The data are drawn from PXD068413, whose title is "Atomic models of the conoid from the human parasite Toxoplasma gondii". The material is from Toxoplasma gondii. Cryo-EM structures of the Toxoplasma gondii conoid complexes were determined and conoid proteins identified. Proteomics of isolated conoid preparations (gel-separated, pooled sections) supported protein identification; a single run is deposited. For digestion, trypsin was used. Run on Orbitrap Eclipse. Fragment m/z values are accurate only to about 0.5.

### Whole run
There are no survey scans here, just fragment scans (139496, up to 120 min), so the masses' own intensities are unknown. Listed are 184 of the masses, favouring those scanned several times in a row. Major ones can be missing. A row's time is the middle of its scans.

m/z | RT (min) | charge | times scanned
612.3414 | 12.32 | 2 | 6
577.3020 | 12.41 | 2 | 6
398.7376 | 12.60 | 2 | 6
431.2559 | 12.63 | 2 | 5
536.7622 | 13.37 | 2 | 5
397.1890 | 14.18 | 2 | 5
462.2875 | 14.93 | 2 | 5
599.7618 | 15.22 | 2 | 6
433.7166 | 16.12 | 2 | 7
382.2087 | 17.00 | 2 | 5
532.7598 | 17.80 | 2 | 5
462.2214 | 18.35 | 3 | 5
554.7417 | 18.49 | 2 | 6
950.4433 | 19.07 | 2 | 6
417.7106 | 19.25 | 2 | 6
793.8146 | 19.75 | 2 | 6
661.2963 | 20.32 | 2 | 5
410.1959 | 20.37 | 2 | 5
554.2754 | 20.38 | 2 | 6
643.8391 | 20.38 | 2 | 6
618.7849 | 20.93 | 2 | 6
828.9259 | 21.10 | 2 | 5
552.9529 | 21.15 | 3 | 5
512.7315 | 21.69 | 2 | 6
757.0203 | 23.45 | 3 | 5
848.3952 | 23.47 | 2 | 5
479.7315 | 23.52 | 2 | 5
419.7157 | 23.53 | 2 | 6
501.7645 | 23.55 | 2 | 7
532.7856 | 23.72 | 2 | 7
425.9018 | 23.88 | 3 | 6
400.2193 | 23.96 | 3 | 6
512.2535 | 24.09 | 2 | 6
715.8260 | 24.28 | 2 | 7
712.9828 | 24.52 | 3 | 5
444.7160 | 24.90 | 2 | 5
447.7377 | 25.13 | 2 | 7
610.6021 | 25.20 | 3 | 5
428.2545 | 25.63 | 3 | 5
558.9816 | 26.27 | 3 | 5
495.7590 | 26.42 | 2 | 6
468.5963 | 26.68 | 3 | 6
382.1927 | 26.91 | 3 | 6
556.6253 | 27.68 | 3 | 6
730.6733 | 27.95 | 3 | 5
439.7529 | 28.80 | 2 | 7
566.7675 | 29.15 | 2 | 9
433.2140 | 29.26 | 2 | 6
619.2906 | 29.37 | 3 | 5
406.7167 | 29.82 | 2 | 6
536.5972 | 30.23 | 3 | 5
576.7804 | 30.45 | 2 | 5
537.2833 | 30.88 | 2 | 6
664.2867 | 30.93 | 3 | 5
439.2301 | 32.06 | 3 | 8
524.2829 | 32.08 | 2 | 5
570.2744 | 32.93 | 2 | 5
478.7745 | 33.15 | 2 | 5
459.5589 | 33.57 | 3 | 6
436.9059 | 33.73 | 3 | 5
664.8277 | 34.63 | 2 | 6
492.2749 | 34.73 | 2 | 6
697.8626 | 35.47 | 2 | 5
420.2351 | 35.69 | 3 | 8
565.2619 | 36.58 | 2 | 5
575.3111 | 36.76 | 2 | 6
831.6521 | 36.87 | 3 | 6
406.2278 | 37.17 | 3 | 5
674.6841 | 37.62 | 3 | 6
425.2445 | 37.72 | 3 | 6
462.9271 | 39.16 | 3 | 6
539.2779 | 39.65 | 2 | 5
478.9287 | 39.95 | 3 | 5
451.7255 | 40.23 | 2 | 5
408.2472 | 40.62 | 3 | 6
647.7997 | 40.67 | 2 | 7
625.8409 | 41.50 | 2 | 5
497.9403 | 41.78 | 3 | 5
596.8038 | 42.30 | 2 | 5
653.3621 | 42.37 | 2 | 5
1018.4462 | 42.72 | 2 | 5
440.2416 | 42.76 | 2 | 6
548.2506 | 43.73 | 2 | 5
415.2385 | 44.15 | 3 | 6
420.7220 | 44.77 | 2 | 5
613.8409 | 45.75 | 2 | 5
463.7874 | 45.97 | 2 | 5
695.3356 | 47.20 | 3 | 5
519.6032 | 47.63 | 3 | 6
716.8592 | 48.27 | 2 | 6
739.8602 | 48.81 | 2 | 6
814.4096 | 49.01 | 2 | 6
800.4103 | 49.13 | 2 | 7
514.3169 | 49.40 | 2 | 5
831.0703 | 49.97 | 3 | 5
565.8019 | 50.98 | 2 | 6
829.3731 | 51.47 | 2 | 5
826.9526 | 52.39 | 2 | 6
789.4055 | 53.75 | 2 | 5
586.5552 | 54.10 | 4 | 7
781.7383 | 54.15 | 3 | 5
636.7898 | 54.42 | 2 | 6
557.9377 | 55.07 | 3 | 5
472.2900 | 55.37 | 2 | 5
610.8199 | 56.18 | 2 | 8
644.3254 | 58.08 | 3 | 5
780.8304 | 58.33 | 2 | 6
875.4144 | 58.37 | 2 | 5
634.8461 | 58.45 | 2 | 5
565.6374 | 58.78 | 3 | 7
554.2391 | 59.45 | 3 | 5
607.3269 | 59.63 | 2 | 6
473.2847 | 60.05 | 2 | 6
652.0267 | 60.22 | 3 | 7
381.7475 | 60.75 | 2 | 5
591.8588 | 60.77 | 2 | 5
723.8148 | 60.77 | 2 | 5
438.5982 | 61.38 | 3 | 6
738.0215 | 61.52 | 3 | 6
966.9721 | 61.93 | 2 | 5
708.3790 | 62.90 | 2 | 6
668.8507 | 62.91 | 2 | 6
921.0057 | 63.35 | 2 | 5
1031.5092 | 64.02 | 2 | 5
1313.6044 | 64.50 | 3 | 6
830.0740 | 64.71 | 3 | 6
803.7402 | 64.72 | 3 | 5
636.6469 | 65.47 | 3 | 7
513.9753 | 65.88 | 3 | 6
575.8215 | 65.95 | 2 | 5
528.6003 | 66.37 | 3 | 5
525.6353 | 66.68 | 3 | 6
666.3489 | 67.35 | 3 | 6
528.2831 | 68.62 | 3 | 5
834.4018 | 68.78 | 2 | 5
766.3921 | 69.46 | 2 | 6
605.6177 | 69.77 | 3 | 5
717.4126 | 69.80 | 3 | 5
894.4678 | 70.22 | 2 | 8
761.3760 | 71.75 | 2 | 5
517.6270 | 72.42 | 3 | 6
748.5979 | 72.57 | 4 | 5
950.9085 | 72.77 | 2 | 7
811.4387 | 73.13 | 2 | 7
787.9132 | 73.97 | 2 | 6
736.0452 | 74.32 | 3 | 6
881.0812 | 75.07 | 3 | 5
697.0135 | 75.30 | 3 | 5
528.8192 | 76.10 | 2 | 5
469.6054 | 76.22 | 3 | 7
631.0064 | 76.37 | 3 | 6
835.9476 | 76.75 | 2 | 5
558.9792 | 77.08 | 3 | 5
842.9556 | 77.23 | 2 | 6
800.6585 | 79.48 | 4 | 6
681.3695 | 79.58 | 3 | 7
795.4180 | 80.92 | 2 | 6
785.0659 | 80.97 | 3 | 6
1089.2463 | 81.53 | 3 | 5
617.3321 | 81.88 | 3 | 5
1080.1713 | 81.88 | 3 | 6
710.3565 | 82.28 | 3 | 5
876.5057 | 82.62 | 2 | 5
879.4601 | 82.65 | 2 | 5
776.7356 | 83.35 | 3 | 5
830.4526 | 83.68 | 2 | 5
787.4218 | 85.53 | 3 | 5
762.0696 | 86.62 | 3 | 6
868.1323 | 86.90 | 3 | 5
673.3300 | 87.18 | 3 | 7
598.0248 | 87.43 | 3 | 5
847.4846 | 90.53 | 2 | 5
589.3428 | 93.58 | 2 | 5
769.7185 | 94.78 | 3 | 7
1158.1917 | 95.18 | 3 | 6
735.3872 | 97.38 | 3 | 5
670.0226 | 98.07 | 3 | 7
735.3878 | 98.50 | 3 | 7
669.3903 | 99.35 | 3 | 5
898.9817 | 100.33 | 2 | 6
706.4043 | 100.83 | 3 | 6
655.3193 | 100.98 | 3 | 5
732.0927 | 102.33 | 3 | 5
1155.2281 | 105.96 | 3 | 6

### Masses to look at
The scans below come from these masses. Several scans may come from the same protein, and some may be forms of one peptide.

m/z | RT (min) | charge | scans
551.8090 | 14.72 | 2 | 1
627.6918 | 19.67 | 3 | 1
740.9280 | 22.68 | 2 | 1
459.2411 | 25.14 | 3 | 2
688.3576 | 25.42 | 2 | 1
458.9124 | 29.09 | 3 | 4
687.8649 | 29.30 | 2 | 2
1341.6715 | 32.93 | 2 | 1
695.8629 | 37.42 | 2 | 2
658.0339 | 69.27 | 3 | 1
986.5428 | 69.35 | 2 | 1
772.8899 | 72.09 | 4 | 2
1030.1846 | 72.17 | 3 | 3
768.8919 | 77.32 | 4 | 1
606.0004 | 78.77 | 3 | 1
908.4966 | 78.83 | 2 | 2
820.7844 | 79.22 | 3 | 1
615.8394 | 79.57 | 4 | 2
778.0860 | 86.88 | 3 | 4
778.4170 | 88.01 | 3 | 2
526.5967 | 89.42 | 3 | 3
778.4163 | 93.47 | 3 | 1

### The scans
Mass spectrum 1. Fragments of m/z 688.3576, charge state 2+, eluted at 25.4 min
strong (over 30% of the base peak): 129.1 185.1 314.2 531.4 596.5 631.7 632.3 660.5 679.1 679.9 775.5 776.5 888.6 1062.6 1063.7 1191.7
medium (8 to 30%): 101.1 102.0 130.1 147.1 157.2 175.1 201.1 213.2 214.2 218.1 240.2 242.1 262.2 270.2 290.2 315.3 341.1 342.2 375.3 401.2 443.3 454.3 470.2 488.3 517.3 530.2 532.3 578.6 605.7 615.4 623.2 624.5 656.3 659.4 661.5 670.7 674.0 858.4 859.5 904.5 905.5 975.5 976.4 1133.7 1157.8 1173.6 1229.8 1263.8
Fragment annotation: 147.1 -> y1, 262.2 -> y2, 531.4 -> y4, 660.5 -> y5, 775.5 -> y6, 888.6 -> y7, 975.5 -> y8, 1062.6 -> y9, 1191.7 -> y10, 596.5 -> y10^2+, 632.3 -> y11^2+, 185.1 -> b2, 314.2 -> b3, 401.2 -> b4, 488.3 -> b5, 1229.8 -> b11, 615.4 -> b11^2+, 129.1 -> y1-H2O, 1173.6 -> y10-H2O, 470.2 -> b5-H2O, 157.2 -> a2, 679.1 -> prec-H2O^2+, 661.5 -> y5 M+1, 776.5 -> y6 M+1, 976.4 -> y8 M+1, 1063.7 -> y9 M+1
Suggested sequence: IAESSLN[Deamidated]ELRDK (0.90)
Protein: Uncharacterized protein (TGME49_308860, A0A125YYN9)

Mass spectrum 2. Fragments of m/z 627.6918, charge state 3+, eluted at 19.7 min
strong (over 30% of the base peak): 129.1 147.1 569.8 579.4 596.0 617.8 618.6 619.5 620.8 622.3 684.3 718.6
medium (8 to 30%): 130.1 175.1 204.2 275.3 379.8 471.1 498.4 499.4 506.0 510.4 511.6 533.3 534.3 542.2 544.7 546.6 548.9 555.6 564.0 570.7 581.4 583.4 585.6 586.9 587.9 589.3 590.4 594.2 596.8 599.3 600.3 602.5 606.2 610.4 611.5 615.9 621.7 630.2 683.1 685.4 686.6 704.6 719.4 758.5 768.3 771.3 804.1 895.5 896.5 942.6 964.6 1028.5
Fragment annotation: 147.1 -> y1, 204.2 -> y2, 275.3 -> y3, 684.3 -> y8, 771.3 -> y9, 569.8 -> y18^3+, 175.1 -> b2, 471.1 -> b5, 599.3 -> b6, 555.6 -> b11^2+, 683.1 -> b14^2+, 718.6 -> b15^2+, 768.3 -> b16^2+, 129.1 -> y1-H2O, 685.4 -> y8 M+1
Suggested sequence: SSPKAKSPVNLSPAAVAAGK with an M+1 precursor (0.95)
Protein: Uncharacterized protein (TGME49_308860, A0A125YYN9)

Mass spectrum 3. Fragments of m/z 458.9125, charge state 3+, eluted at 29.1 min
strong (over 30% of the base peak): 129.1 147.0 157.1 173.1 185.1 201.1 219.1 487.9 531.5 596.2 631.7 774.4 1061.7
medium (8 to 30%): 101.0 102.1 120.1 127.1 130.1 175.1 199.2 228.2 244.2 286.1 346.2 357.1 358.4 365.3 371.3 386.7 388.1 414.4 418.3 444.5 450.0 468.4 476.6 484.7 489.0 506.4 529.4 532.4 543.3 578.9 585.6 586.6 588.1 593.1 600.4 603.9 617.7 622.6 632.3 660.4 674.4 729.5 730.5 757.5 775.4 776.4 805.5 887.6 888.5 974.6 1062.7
Relative to scan 1, the neutral mass is about 0.98 Da lighter. Recurring here: scan 1's b2, y1, y5 and y10^2+.
Fragment annotation: 147.0 -> y1, 418.3 -> y3, 660.4 -> y5, 774.4 -> y6, 388.1 -> y6^2+, 887.6 -> y7, 444.5 -> y7^2+, 974.6 -> y8, 487.9 -> y8^2+, 1061.7 -> y9, 596.2 -> y10^2+, 631.7 -> y11^2+, 185.1 -> b2, 358.4 -> b7^2+, 129.1 -> y1-H2O, 244.2 -> y2-H2O, 157.1 -> a2, 286.1 -> a3, 531.5 -> y4 or y9^2+, 775.4 -> y6 M+1, 1062.7 -> y9 M+1
Suggested sequence: IAESSLNELRDK (0.99)
Protein: Uncharacterized protein (TGME49_308860, A0A125YYN9)

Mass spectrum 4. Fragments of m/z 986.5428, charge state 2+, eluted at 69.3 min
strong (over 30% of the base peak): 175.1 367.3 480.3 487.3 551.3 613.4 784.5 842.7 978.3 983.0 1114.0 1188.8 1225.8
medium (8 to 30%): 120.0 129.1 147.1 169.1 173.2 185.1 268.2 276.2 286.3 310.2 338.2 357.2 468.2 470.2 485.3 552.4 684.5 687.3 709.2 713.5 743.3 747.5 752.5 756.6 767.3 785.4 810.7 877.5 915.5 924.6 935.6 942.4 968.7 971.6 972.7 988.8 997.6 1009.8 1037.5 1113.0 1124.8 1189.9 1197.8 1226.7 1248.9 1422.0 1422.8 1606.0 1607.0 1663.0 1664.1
Fragment annotation: 147.1 -> y1, 310.2 -> y2, 367.3 -> y3, 480.3 -> y4, 551.3 -> y5, 747.5 -> y7, 935.6 -> y9, 1188.8 -> y12, 487.3 -> b5, 713.5 -> b7, 784.5 -> b8, 1037.5 -> b11, 1124.8 -> b12, 1225.8 -> b13, 613.4 -> b13^2+, 1606.0 -> b17, 1663.0 -> b18, 470.2 -> b5-NH3, 1197.8 -> a13, 129.1 -> a1 or y1-H2O, 552.4 -> y5 M+1, 785.4 -> b8 M+1, 1189.9 -> y12 M+1, 1226.7 -> b13 M+1, 1607.0 -> b17 M+1, 1664.1 -> b18 M+1
Suggested sequence: RGSADLLAPGVSTPVALGYK (0.99)
Protein: Uncharacterized protein (TGME49_308860, A0A125YYN9)

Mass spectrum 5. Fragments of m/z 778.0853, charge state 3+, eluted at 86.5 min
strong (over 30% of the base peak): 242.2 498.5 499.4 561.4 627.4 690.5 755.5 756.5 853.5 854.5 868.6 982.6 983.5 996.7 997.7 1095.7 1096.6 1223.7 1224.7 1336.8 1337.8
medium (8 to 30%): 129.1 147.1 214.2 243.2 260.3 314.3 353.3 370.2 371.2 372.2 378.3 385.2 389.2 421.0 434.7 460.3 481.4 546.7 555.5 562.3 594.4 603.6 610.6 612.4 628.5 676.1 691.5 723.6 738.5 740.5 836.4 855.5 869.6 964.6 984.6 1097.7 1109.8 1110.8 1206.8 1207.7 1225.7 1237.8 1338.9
Fragment annotation: 147.1 -> y1, 260.3 -> y2, 389.2 -> y3, 460.3 -> y4, 561.4 -> y5, 690.5 -> y6, 853.5 -> y7, 982.6 -> y8, 1095.7 -> y9, 1223.7 -> y10, 612.4 -> y10^2+, 1336.8 -> y11, 314.3 -> b3, 385.2 -> b4, 498.5 -> b5, 627.4 -> b6, 755.5 -> b7, 378.3 -> b7^2+, 868.6 -> b8, 996.7 -> b9, 1109.8 -> b10, 555.5 -> b10^2+, 1237.8 -> b11, 676.1 -> b12^2+, 740.5 -> b13^2+, 836.4 -> y7-NH3, 603.6 -> y10-H2O^2+, 481.4 -> b5-NH3, 738.5 -> b7-NH3, 546.7 -> b10-H2O^2+, 610.6 -> b11-H2O^2+, 562.3 -> y5 M+1, 628.5 -> b6 M+1, 691.5 -> y6 M+1, 756.5 -> b7 M+1, 854.5 -> y7 M+1, 869.6 -> b8 M+1, 983.5 -> y8 M+1, 997.7 -> b9 M+1, 1096.6 -> y9 M+1, 1110.8 -> b10 M+1, 1224.7 -> y10 M+1, 1337.8 -> y11 M+1
Suggested sequence: KNAALEQLQLQLEYETAELK (0.99)
Protein: Uncharacterized protein (TGME49_308860, A0A125YYN9)

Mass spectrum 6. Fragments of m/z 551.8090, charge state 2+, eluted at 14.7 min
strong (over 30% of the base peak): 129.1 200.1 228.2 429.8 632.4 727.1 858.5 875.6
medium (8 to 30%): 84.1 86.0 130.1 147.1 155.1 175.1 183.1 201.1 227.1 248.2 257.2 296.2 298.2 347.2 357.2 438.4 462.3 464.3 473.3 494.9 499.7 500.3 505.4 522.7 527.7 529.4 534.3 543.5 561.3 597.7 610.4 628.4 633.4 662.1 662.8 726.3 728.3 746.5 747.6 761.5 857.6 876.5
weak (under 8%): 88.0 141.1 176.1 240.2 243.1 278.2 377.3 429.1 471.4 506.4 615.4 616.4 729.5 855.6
Fragment annotation: 147.1 -> y1, 248.2 -> y2, 377.3 -> y3, 505.4 -> y4, 633.4 -> y5, 746.5 -> y6, 875.6 -> y7, 438.4 -> y7^2+, 494.9 -> y8^2+, 228.2 -> b2, 357.2 -> b3, 726.3 -> b6, 855.6 -> b7, 129.1 -> y1-H2O, 615.4 -> y5-H2O, 616.4 -> y5-NH3, 858.5 -> y7-NH3, 200.1 -> a2, 86.0 -> immonium L/I, 747.6 -> y6 M+1, 876.5 -> y7 M+1
Suggested sequence: NIELQKETK (0.99)
Protein: Uncharacterized protein (TGME49_308860, A0A125YYN9)

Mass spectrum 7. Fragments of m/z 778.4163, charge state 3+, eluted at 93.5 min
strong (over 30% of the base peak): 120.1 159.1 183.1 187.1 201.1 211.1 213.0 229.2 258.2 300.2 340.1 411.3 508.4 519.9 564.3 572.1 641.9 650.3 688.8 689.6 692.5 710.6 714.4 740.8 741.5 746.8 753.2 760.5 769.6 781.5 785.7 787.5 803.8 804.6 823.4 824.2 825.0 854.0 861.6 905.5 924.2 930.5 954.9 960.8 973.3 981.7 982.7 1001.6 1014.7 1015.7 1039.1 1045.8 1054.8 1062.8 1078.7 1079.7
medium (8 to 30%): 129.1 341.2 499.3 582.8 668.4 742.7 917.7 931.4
Fragment annotation: nothing assigned
Suggested sequence: not identified

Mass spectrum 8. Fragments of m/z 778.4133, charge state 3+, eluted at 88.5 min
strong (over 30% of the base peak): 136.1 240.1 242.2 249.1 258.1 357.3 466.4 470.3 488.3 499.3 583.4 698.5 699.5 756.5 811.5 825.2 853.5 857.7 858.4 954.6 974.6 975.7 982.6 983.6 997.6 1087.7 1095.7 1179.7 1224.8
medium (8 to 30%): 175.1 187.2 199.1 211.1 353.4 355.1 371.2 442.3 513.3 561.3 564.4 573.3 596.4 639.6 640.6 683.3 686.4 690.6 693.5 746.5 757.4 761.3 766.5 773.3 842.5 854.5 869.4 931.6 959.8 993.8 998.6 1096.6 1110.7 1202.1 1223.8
Compared with scan 5, the neutral mass is about 0.98 Da heavier. Recurring here: scan 5's y5, y6, y7, y8, y9 and y10.
Fragment annotation: 561.3 -> y5, 690.6 -> y6, 853.5 -> y7, 982.6 -> y8, 1095.7 -> y9, 1223.8 -> y10, 974.6 -> y16^2+, 756.5 -> b7, 997.6 -> b9, 1110.7 -> b10, 242.2 -> y2-H2O, 442.3 -> y4-H2O, 499.3 -> b5 or b9^2+, 136.1 -> immonium Y, 854.5 -> y7 M+1, 983.6 -> y8 M+1, 998.6 -> b9 M+1, 1096.6 -> y9 M+1
Suggested sequence: KN[Deamidated]AALEQLQLQLEYETAELK (0.90); or KNAALEQ[Deamidated]LQLQLEYETAELK (0.05)
Localization is not certain.
Protein: Uncharacterized protein (TGME49_308860, A0A125YYN9)

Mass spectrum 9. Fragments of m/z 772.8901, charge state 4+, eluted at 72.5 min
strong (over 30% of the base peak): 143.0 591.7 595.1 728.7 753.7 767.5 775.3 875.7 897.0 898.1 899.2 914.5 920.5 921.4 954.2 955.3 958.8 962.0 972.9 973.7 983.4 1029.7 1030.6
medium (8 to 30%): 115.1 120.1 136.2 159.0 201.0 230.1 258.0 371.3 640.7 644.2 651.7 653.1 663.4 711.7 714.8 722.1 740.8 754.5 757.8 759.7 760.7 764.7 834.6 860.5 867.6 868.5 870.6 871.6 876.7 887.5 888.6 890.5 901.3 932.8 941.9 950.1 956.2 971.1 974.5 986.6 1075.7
Fragment annotation: 887.5 -> y8, 958.8 -> y9, 1029.7 -> y10, 640.7 -> y12^2+, 753.7 -> y14^2+, 860.5 -> y16^2+, 972.9 -> y18^2+, 867.6 -> y24^3+, 920.5 -> y26^3+, 954.2 -> y27^3+, 143.0 -> b2, 230.1 -> b3, 973.7 -> b19^2+, 371.3 -> y3-H2O, 115.1 -> a2
Suggested sequence: AASTASGSVEHM[Oxidation]PQNVPEHLAALGTNLLEK (0.90)
Protein: Uncharacterized protein (TGME49_308860, A0A125YYN9)

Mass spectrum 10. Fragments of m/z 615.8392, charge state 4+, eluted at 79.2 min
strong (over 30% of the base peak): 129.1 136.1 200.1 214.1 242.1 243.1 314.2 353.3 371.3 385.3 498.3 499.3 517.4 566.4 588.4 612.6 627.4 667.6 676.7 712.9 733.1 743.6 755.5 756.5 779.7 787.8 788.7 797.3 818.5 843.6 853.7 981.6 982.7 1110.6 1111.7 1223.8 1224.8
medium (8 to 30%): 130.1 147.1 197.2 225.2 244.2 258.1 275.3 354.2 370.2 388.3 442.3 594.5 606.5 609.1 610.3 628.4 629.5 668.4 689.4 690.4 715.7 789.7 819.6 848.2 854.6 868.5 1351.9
Relative to scan 5, the neutral mass is about 128.09 Da heavier. The peaks in common include scan 5's b3, b4, b5, b6, b7, b8 and y1. Moved by the same mass: scan 5's y2 to 388.3 (y3 here), y3 to 517.4 (y4 here), y4 to 588.4 (y5 here), y5 to 689.4 (y6 here), y6 to 818.5 (y7 here).
Fragment annotation: 147.1 -> y1, 275.3 -> y2, 388.3 -> y3, 517.4 -> y4, 588.4 -> y5, 689.4 -> y6, 818.5 -> y7, 981.6 -> y8, 1110.6 -> y9, 1223.8 -> y10, 612.6 -> y10^2+, 1351.9 -> y11, 676.7 -> y11^2+, 733.1 -> y12^2+, 797.3 -> y13^2+, 853.7 -> y14^2+, 314.2 -> b3, 385.3 -> b4, 498.3 -> b5, 627.4 -> b6, 755.5 -> b7, 868.5 -> b8, 370.2 -> y3-H2O, 225.2 -> b2-H2O, 136.1 -> immonium Y, 628.4 -> b6 M+1, 756.5 -> b7 M+1, 1224.8 -> y10 M+1
Suggested sequence: KNAALEQLQLQLEYETAELKK (0.99)
Protein: Uncharacterized protein (TGME49_308860, A0A125YYN9)

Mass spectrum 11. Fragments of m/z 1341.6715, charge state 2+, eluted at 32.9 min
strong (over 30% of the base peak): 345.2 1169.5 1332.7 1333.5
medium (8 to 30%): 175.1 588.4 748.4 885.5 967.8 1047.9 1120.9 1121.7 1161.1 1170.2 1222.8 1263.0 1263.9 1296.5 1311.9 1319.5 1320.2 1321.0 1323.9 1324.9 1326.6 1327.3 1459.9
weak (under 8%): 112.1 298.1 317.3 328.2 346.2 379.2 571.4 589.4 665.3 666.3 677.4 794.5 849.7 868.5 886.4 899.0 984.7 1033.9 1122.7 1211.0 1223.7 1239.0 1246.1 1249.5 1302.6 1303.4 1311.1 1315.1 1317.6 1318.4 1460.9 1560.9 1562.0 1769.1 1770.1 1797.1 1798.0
Fragment annotation: nothing assigned
Suggested sequence: unidentified

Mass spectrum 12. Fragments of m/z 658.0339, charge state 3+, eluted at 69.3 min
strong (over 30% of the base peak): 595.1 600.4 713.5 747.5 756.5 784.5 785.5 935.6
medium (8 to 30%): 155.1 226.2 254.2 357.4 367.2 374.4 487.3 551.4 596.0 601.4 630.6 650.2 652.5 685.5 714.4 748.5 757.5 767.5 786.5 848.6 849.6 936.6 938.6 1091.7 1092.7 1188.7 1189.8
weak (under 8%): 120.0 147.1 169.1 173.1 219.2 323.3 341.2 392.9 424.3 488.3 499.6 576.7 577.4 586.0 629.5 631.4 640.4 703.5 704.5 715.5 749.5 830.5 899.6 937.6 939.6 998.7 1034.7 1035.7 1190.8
The same neutral mass as scan 4, at another charge and at about the same time. The peaks in common include scan 4's b7, b8, y1, y3, y5, y7, y9 and y12.
Fragment annotation: 147.1 -> y1, 367.2 -> y3, 551.4 -> y5, 747.5 -> y7, 374.4 -> y7^2+, 848.6 -> y8, 935.6 -> y9, 1034.7 -> y10, 1091.7 -> y11, 1188.7 -> y12, 595.1 -> y12^2+, 630.6 -> y13^2+, 487.3 -> b5, 600.4 -> b6, 713.5 -> b7, 357.4 -> b7^2+, 784.5 -> b8, 392.9 -> b8^2+, 938.6 -> b10, 830.5 -> y8-H2O, 586.0 -> y12-H2O^2+, 899.6 -> y19-H2O^2+, 767.5 -> b8-NH3, 685.5 -> a7, 756.5 -> a8, 652.5 -> prec-H2O^3+, 488.3 -> b5 M+1, 601.4 -> b6 M+1, 714.4 -> b7 M+1, 748.5 -> y7 M+1, 785.5 -> b8 M+1, 849.6 -> y8 M+1, 936.6 -> y9 M+1, 939.6 -> b10 M+1, 1092.7 -> y11 M+1, 1189.8 -> y12 M+1
Suggested sequence: RGSADLLAPGVSTPVALGYK (0.99)
Protein: Uncharacterized protein (TGME49_308860, A0A125YYN9)

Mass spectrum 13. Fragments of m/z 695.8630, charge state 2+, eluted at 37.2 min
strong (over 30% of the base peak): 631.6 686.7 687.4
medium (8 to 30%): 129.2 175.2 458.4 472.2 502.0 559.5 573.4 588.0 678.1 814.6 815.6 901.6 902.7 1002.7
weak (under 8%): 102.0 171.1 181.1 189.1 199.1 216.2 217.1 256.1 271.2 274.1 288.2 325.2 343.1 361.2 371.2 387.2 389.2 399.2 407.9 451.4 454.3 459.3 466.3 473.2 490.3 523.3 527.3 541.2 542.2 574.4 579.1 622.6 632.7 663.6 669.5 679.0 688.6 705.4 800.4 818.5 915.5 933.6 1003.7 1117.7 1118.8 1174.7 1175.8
Fragment annotation: 175.2 -> y1, 288.2 -> y2, 387.2 -> y3, 458.4 -> y4, 573.4 -> y5, 814.6 -> y7, 407.9 -> y7^2+, 901.6 -> y8, 451.4 -> y8^2+, 1002.7 -> y9, 502.0 -> y9^2+, 1117.7 -> y10, 559.5 -> y10^2+, 1174.7 -> y11, 588.0 -> y11^2+, 631.6 -> y12^2+, 217.1 -> b2, 274.1 -> b3, 389.2 -> b4, 490.3 -> b5, 705.4 -> b7, 818.5 -> b8, 933.6 -> b9, 271.2 -> y2-NH3, 669.5 -> y6-NH3, 199.1 -> b2-H2O, 256.1 -> b3-H2O, 371.2 -> b4-H2O, 472.2 -> b5-H2O, 800.4 -> b8-H2O, 915.5 -> b9-H2O, 102.0 -> a1, 189.1 -> a2, 361.2 -> a4, 686.7 -> prec-H2O^2+, 459.3 -> y4 M+1, 574.4 -> y5 M+1, 815.6 -> y7 M+1, 902.7 -> y8 M+1, 1003.7 -> y9 M+1, 1175.8 -> y11 M+1
Suggested sequence: ESGDTSKLDAVLR (0.99)
Protein: Uncharacterized protein (TGME49_308860, A0A125YYN9)

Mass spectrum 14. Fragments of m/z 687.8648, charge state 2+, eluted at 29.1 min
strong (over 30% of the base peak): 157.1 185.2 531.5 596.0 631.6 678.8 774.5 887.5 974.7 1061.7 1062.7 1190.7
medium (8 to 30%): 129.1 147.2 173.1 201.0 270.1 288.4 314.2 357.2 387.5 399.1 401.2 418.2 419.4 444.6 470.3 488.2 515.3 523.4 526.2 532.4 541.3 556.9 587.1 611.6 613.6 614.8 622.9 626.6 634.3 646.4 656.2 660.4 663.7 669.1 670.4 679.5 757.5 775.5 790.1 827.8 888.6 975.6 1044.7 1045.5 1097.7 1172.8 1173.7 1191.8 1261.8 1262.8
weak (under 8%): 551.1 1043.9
Same neutral mass as scan 3, at another charge and at about the same time. Shared peaks include scan 3's y5, y6, y7, y7^2+, y8, y9, y10^2+ and y11^2+.
Fragment annotation: 147.2 -> y1, 418.2 -> y3, 660.4 -> y5, 774.5 -> y6, 887.5 -> y7, 444.6 -> y7^2+, 974.7 -> y8, 1061.7 -> y9, 1190.7 -> y10, 596.0 -> y10^2+, 1261.8 -> y11, 631.6 -> y11^2+, 185.2 -> b2, 314.2 -> b3, 401.2 -> b4, 488.2 -> b5, 757.5 -> y6-NH3, 1044.7 -> y9-NH3, 1173.7 -> y10-NH3, 470.3 -> b5-H2O, 157.1 -> a2, 531.5 -> y4 or y9^2+, 678.8 -> prec-H2O^2+, 775.5 -> y6 M+1, 888.6 -> y7 M+1, 975.6 -> y8 M+1, 1062.7 -> y9 M+1, 1191.8 -> y10 M+1, 1262.8 -> y11 M+1
Suggested sequence: IAESSLNELRDK (0.99)
Protein: Uncharacterized protein (TGME49_308860, A0A125YYN9)

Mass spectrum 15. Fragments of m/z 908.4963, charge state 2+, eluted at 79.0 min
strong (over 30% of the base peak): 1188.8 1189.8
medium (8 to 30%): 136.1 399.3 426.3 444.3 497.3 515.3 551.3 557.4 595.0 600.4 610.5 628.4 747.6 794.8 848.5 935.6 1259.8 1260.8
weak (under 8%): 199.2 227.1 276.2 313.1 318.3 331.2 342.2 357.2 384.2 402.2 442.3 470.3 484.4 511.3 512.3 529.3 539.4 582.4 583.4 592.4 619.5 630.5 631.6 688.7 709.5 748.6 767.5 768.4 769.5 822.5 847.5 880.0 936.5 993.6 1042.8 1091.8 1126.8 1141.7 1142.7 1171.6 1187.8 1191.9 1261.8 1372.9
Compared with scan 4, the neutral mass is about 156.09 Da lighter. Shared peaks include scan 4's y5, y7, y9 and y12. Shifted by that mass: that scan's b5 to 331.2 (b4 here), b7 to 557.4 (b6 here), b8 to 628.4 (b7 here).
Fragment annotation: 551.3 -> y5, 747.6 -> y7, 848.5 -> y8, 935.6 -> y9, 1091.8 -> y11, 1188.8 -> y12, 595.0 -> y12^2+, 1259.8 -> y13, 630.5 -> y13^2+, 1372.9 -> y14, 880.0 -> y18^2+, 331.2 -> b4, 444.3 -> b5, 557.4 -> b6, 628.4 -> b7, 1171.6 -> y12-NH3, 199.2 -> b3-NH3, 313.1 -> b4-H2O, 426.3 -> b5-H2O, 539.4 -> b6-H2O, 610.5 -> b7-H2O, 529.3 -> a6, 600.4 -> a7, 136.1 -> immonium Y, 748.6 -> y7 M+1, 936.5 -> y9 M+1, 1189.8 -> y12 M+1, 1260.8 -> y13 M+1
Suggested sequence: GSADLLAPGVSTPVALGYK (0.99)
Protein: Uncharacterized protein (TGME49_308860, A0A125YYN9)

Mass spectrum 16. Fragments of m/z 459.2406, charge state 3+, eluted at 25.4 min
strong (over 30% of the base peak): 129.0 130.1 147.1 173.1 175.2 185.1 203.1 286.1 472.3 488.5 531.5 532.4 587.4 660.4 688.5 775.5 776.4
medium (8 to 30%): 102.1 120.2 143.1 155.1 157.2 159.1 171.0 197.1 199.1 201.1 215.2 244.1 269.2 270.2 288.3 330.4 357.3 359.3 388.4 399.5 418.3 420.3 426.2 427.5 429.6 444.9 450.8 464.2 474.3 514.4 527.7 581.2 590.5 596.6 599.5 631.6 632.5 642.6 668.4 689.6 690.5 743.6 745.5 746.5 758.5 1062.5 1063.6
The same neutral mass as scan 1, at another charge and at about the same time. The peaks in common include that scan's b2, y1, y4, y5, y6, y9 and y10^2+.
Fragment annotation: 147.1 -> y1, 418.3 -> y3, 531.5 -> y4, 660.4 -> y5, 775.5 -> y6, 388.4 -> y6^2+, 444.9 -> y7^2+, 488.5 -> y8^2+, 1062.5 -> y9, 596.6 -> y10^2+, 185.1 -> b2, 129.0 -> y1-H2O, 244.1 -> y2-H2O, 514.4 -> y4-NH3, 157.2 -> a2, 286.1 -> a3, 776.4 -> y6 M+1, 1063.6 -> y9 M+1
Suggested sequence: IAESSLN[Deamidated]ELRDK (0.99)
Protein: Uncharacterized protein (TGME49_308860, A0A125YYN9)

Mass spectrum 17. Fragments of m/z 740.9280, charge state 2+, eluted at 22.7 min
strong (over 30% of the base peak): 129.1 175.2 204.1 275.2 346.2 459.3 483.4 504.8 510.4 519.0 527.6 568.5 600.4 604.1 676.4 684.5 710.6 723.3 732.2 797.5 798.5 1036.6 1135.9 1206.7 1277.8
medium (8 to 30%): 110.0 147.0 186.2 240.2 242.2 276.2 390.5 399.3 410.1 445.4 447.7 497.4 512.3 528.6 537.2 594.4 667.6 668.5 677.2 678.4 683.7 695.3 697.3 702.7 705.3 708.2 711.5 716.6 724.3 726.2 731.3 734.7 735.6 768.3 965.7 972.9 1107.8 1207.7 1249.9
Fragment annotation: 147.0 -> y1, 204.1 -> y2, 275.2 -> y3, 346.2 -> y4, 445.4 -> y5, 684.5 -> y8, 483.4 -> b5, 710.6 -> b7, 797.5 -> b8, 399.3 -> b8^2+, 965.7 -> b10, 1036.6 -> b11, 519.0 -> b11^2+, 1135.9 -> b12, 568.5 -> b12^2+, 1206.7 -> b13, 604.1 -> b13^2+, 1277.8 -> b14, 129.1 -> y1-H2O, 186.2 -> y2-H2O, 1107.8 -> a12, 732.2 -> prec-H2O^2+, 798.5 -> b8 M+1, 1207.7 -> b13 M+1
Suggested sequence: AKSPVNLSPAAVAAGK (0.99)
Protein: Uncharacterized protein (TGME49_308860, A0A125YYN9)

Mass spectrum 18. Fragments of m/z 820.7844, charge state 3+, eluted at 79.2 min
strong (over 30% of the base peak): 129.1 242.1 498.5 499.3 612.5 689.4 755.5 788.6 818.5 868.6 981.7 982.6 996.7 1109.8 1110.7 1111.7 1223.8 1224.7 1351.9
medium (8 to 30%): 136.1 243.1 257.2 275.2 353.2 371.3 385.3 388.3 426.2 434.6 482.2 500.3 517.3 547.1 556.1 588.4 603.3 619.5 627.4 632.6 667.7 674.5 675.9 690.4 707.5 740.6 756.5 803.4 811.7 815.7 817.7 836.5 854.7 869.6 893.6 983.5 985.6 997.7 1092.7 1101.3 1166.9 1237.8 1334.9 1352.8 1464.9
Same neutral mass as scan 10, in a different charge state and at about the same time. Recurring here: scan 10's y5, y6, y7, y8, y9, y10, y10^2+ and y11.
Fragment annotation: 275.2 -> y2, 517.3 -> y4, 588.4 -> y5, 689.4 -> y6, 818.5 -> y7, 981.7 -> y8, 1110.7 -> y9, 1223.8 -> y10, 612.5 -> y10^2+, 1351.9 -> y11, 1464.9 -> y12, 1166.9 -> y20^2+, 385.3 -> b4, 498.5 -> b5, 627.4 -> b6, 755.5 -> b7, 868.6 -> b8, 996.7 -> b9, 499.3 -> b9^2+, 1237.8 -> b11, 619.5 -> b11^2+, 675.9 -> b12^2+, 740.6 -> b13^2+, 1092.7 -> y9-H2O or b10-NH3, 1109.8 -> b10 or y19^2+, 136.1 -> immonium Y, 690.4 -> y6 M+1, 756.5 -> b7 M+1, 869.6 -> b8 M+1, 982.6 -> y8 M+1, 997.7 -> b9 M+1, 1111.7 -> y9 M+1, 1224.7 -> y10 M+1, 1352.8 -> y11 M+1
Suggested sequence: KNAALEQLQLQLEYETAELKK (0.99)
Protein: Uncharacterized protein (TGME49_308860, A0A125YYN9)

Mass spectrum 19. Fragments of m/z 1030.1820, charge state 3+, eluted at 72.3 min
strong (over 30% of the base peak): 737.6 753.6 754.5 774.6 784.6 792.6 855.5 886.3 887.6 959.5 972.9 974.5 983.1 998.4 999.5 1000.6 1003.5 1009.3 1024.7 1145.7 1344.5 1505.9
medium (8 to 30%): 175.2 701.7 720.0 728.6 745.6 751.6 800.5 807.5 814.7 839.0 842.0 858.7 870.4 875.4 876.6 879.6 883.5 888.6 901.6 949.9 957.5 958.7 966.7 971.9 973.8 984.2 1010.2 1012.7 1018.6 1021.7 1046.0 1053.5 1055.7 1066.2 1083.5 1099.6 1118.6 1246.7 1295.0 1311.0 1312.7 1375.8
Same neutral mass as scan 9, at another charge and at about the same time. The peaks in common include that scan's y8, y9, y14^2+ and y18^2+.
Fragment annotation: 774.6 -> y7, 887.6 -> y8, 958.7 -> y9, 1505.9 -> y14, 753.6 -> y14^2+, 972.9 -> y18^2+, 1046.0 -> y19^2+, 1344.5 -> y25^2+, 983.1 -> y28^3+, 998.4 -> b11, 1145.7 -> b12, 792.6 -> b16^2+, 1066.2 -> b21^2+, 1012.7 -> y10-NH3, 1021.7 -> b20-H2O^2+, 999.5 -> b11 M+1
Suggested sequence: AASTASGSVEHM[Oxidation]PQNVPEHLAALGTNLLEK (0.90)
Protein: Uncharacterized protein (TGME49_308860, A0A125YYN9)

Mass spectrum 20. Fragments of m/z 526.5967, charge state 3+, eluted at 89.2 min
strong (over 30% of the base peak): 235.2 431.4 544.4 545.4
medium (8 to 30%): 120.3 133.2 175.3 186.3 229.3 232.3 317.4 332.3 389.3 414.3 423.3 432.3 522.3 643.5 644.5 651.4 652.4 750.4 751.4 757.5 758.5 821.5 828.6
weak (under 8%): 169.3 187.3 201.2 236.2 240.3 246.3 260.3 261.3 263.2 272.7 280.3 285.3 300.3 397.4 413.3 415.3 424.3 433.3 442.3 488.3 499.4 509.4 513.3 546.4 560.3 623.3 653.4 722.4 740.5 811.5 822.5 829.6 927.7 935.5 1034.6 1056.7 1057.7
Fragment annotation: 175.3 -> y1, 246.3 -> y2, 317.4 -> y3, 431.4 -> y4, 544.4 -> y5, 643.5 -> y6, 757.5 -> y7, 828.6 -> y8, 927.7 -> y9, 1056.7 -> y10, 263.2 -> b2, 423.3 -> b3, 522.3 -> b4, 651.4 -> b5, 750.4 -> b6, 821.5 -> b7, 935.5 -> b8, 1034.6 -> b9, 229.3 -> y2-NH3, 300.3 -> y3-NH3, 413.3 -> y4-H2O, 414.3 -> y4-NH3, 740.5 -> y7-NH3, 811.5 -> y8-NH3, 235.2 -> a2, 722.4 -> a6, 120.3 -> immonium F, 415.3 -> y4-NH3 M+1, 424.3 -> b3 M+1, 432.3 -> y4 M+1, 545.4 -> y5 M+1, 644.5 -> y6 M+1, 652.4 -> b5 M+1, 751.4 -> b6 M+1, 758.5 -> y7 M+1, 822.5 -> b7 M+1, 829.6 -> y8 M+1, 1057.7 -> y10 M+1
Suggested sequence: DFC[Carbamidomethyl]VEVANVLNAAR (0.99)
Protein: Uncharacterized protein (TGME49_308860, A0A125YYN9)

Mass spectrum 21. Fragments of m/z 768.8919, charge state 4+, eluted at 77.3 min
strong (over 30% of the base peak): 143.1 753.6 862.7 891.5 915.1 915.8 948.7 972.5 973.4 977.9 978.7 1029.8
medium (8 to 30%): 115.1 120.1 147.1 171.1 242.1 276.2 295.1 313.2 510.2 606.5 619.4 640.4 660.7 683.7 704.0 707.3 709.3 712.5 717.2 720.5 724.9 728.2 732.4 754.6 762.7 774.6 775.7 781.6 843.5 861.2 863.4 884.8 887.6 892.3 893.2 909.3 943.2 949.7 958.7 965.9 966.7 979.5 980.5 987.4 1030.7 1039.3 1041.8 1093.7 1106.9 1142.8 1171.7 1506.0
Compared with scan 19, this peptide measures about 15.99 Da lighter. The peaks in common include that scan's y7, y8, y9, y14, y14^2+ and y18^2+. Moved by the same mass, divided by the ion's charge: scan 19's y28^3+ to 977.9.
Fragment annotation: 147.1 -> y1, 276.2 -> y2, 774.6 -> y7, 887.6 -> y8, 958.7 -> y9, 1029.8 -> y10, 1142.8 -> y11, 640.4 -> y12^2+, 1506.0 -> y14, 753.6 -> y14^2+, 972.5 -> y18^2+, 1106.9 -> y20^2+, 891.5 -> y25^3+, 915.1 -> y26^3+, 948.7 -> y27^3+, 977.9 -> y28^3+, 143.1 -> b2, 732.4 -> b9, 965.9 -> b19^2+, 1093.7 -> b22^2+, 313.2 -> b4-H2O, 115.1 -> a2, 843.5 -> b10-H2O or y23^3+, 1030.7 -> y10 M+1
Suggested sequence: AASTASGSVEHMPQNVPEHLAALGTNLLEK (0.99)
Protein: Uncharacterized protein (TGME49_308860, A0A125YYN9)

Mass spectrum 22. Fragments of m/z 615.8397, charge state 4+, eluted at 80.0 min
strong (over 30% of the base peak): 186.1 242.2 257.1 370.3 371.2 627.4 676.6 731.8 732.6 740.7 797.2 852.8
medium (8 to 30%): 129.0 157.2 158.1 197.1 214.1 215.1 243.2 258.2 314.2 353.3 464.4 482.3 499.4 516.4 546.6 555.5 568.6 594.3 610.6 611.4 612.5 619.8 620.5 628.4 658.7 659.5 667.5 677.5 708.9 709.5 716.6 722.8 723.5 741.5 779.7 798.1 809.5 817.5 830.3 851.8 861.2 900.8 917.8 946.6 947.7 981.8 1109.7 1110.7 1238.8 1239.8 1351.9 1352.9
Fragment annotation: 516.4 -> y4, 716.6 -> y6, 817.5 -> y7, 946.6 -> y8, 1109.7 -> y9, 1238.8 -> y10, 619.8 -> y10^2+, 740.7 -> y12^2+, 797.2 -> y13^2+, 861.2 -> y14^2+, 917.8 -> y15^2+, 186.1 -> b2, 257.1 -> b3, 370.3 -> b4, 499.4 -> b5, 627.4 -> b6, 353.3 -> b4-NH3, 482.3 -> b5-NH3, 723.5 -> b7-NH3, 555.5 -> b10^2+ or y9^2+, 667.5 -> b12-H2O^2+ or y11-H2O^2+, 676.6 -> b12^2+ or y11^2+, 981.8 -> y16^2+ or b9, 1351.9 -> y11 or b12, 628.4 -> b6 M+1, 947.7 -> y8 M+1, 1239.8 -> y10 M+1
Suggested sequence: NAALEQLQLQLEYETAELKKK (0.99)
Protein: Uncharacterized protein (TGME49_308860, A0A125YYN9)

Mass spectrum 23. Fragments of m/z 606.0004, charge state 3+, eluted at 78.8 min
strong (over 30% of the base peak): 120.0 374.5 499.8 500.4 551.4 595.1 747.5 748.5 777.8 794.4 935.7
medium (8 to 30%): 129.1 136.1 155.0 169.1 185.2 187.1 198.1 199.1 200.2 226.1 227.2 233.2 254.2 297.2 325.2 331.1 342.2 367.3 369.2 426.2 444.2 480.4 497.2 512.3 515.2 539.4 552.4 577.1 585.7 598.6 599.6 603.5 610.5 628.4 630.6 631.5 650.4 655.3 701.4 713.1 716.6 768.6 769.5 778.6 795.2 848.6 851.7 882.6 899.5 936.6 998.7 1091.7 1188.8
The same neutral mass as scan 15, at another charge and at about the same time. The peaks in common include that scan's y5, y7, y8, y9, y11, y12, y12^2+ and y13^2+.
Fragment annotation: 367.3 -> y3, 480.4 -> y4, 551.4 -> y5, 650.4 -> y6, 747.5 -> y7, 374.5 -> y7^2+, 848.6 -> y8, 935.7 -> y9, 1091.7 -> y11, 1188.8 -> y12, 595.1 -> y12^2+, 630.6 -> y13^2+, 331.1 -> b4, 444.2 -> b5, 628.4 -> b7, 198.1 -> b3-H2O, 426.2 -> b5-H2O, 539.4 -> b6-H2O, 610.5 -> b7-H2O, 716.6 -> b16-H2O^2+, 136.1 -> immonium Y, 552.4 -> y5 M+1, 748.5 -> y7 M+1, 936.6 -> y9 M+1
Suggested sequence: GSADLLAPGVSTPVALGYK (0.99)
Protein: Uncharacterized protein (TGME49_308860, A0A125YYN9)

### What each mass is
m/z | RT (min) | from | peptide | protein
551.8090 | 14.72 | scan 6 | NIELQKETK | Uncharacterized protein (A0A125YYN9)
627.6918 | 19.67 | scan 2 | SSPKAKSPVNLSPAAVAAGK with an M+1 precursor | Uncharacterized protein (A0A125YYN9)
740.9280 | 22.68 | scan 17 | AKSPVNLSPAAVAAGK | Uncharacterized protein (A0A125YYN9)
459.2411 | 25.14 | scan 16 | IAESSLN[Deamidated]ELRDK | Uncharacterized protein (A0A125YYN9)
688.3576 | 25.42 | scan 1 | IAESSLN[Deamidated]ELRDK | Uncharacterized protein (A0A125YYN9)
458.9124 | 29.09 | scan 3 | IAESSLNELRDK | Uncharacterized protein (A0A125YYN9)
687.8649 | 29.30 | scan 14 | IAESSLNELRDK | Uncharacterized protein (A0A125YYN9)
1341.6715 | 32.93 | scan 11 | not assigned | -
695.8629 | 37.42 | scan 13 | ESGDTSKLDAVLR | Uncharacterized protein (A0A125YYN9)
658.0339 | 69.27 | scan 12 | RGSADLLAPGVSTPVALGYK | Uncharacterized protein (A0A125YYN9)
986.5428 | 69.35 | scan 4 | RGSADLLAPGVSTPVALGYK | Uncharacterized protein (A0A125YYN9)
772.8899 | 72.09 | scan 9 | AASTASGSVEHM[Oxidation]PQNVPEHLAALGTNLLEK | Uncharacterized protein (A0A125YYN9)
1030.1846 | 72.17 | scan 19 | AASTASGSVEHM[Oxidation]PQNVPEHLAALGTNLLEK | Uncharacterized protein (A0A125YYN9)
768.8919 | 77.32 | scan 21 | AASTASGSVEHMPQNVPEHLAALGTNLLEK | Uncharacterized protein (A0A125YYN9)
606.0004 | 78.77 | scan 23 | GSADLLAPGVSTPVALGYK | Uncharacterized protein (A0A125YYN9)
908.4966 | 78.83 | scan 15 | GSADLLAPGVSTPVALGYK | Uncharacterized protein (A0A125YYN9)
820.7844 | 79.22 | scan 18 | KNAALEQLQLQLEYETAELKK | Uncharacterized protein (A0A125YYN9)
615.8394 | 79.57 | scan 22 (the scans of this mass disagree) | NAALEQLQLQLEYETAELKKK | Uncharacterized protein (A0A125YYN9)
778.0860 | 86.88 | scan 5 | KNAALEQLQLQLEYETAELK | Uncharacterized protein (A0A125YYN9)
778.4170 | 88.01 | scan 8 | KN[Deamidated]AALEQLQLQLEYETAELK (site uncertain) | Uncharacterized protein (A0A125YYN9)
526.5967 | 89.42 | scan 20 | DFC[Carbamidomethyl]VEVANVLNAAR | Uncharacterized protein (A0A125YYN9)
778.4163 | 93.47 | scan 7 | not assigned | -

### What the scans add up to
- Scans 1, 2, 3, 4, 5, 6, 8, 9, 10, 12, 13, 14, 15, 16, 17, 18, 19, 20, 21, 22 and 23: 12 peptides of Uncharacterized protein (TGME49_308860, A0A125YYN9). These scans cover residues 304-346, 359-385, 506-525, 582-611 and 629-648 of its 654 residues.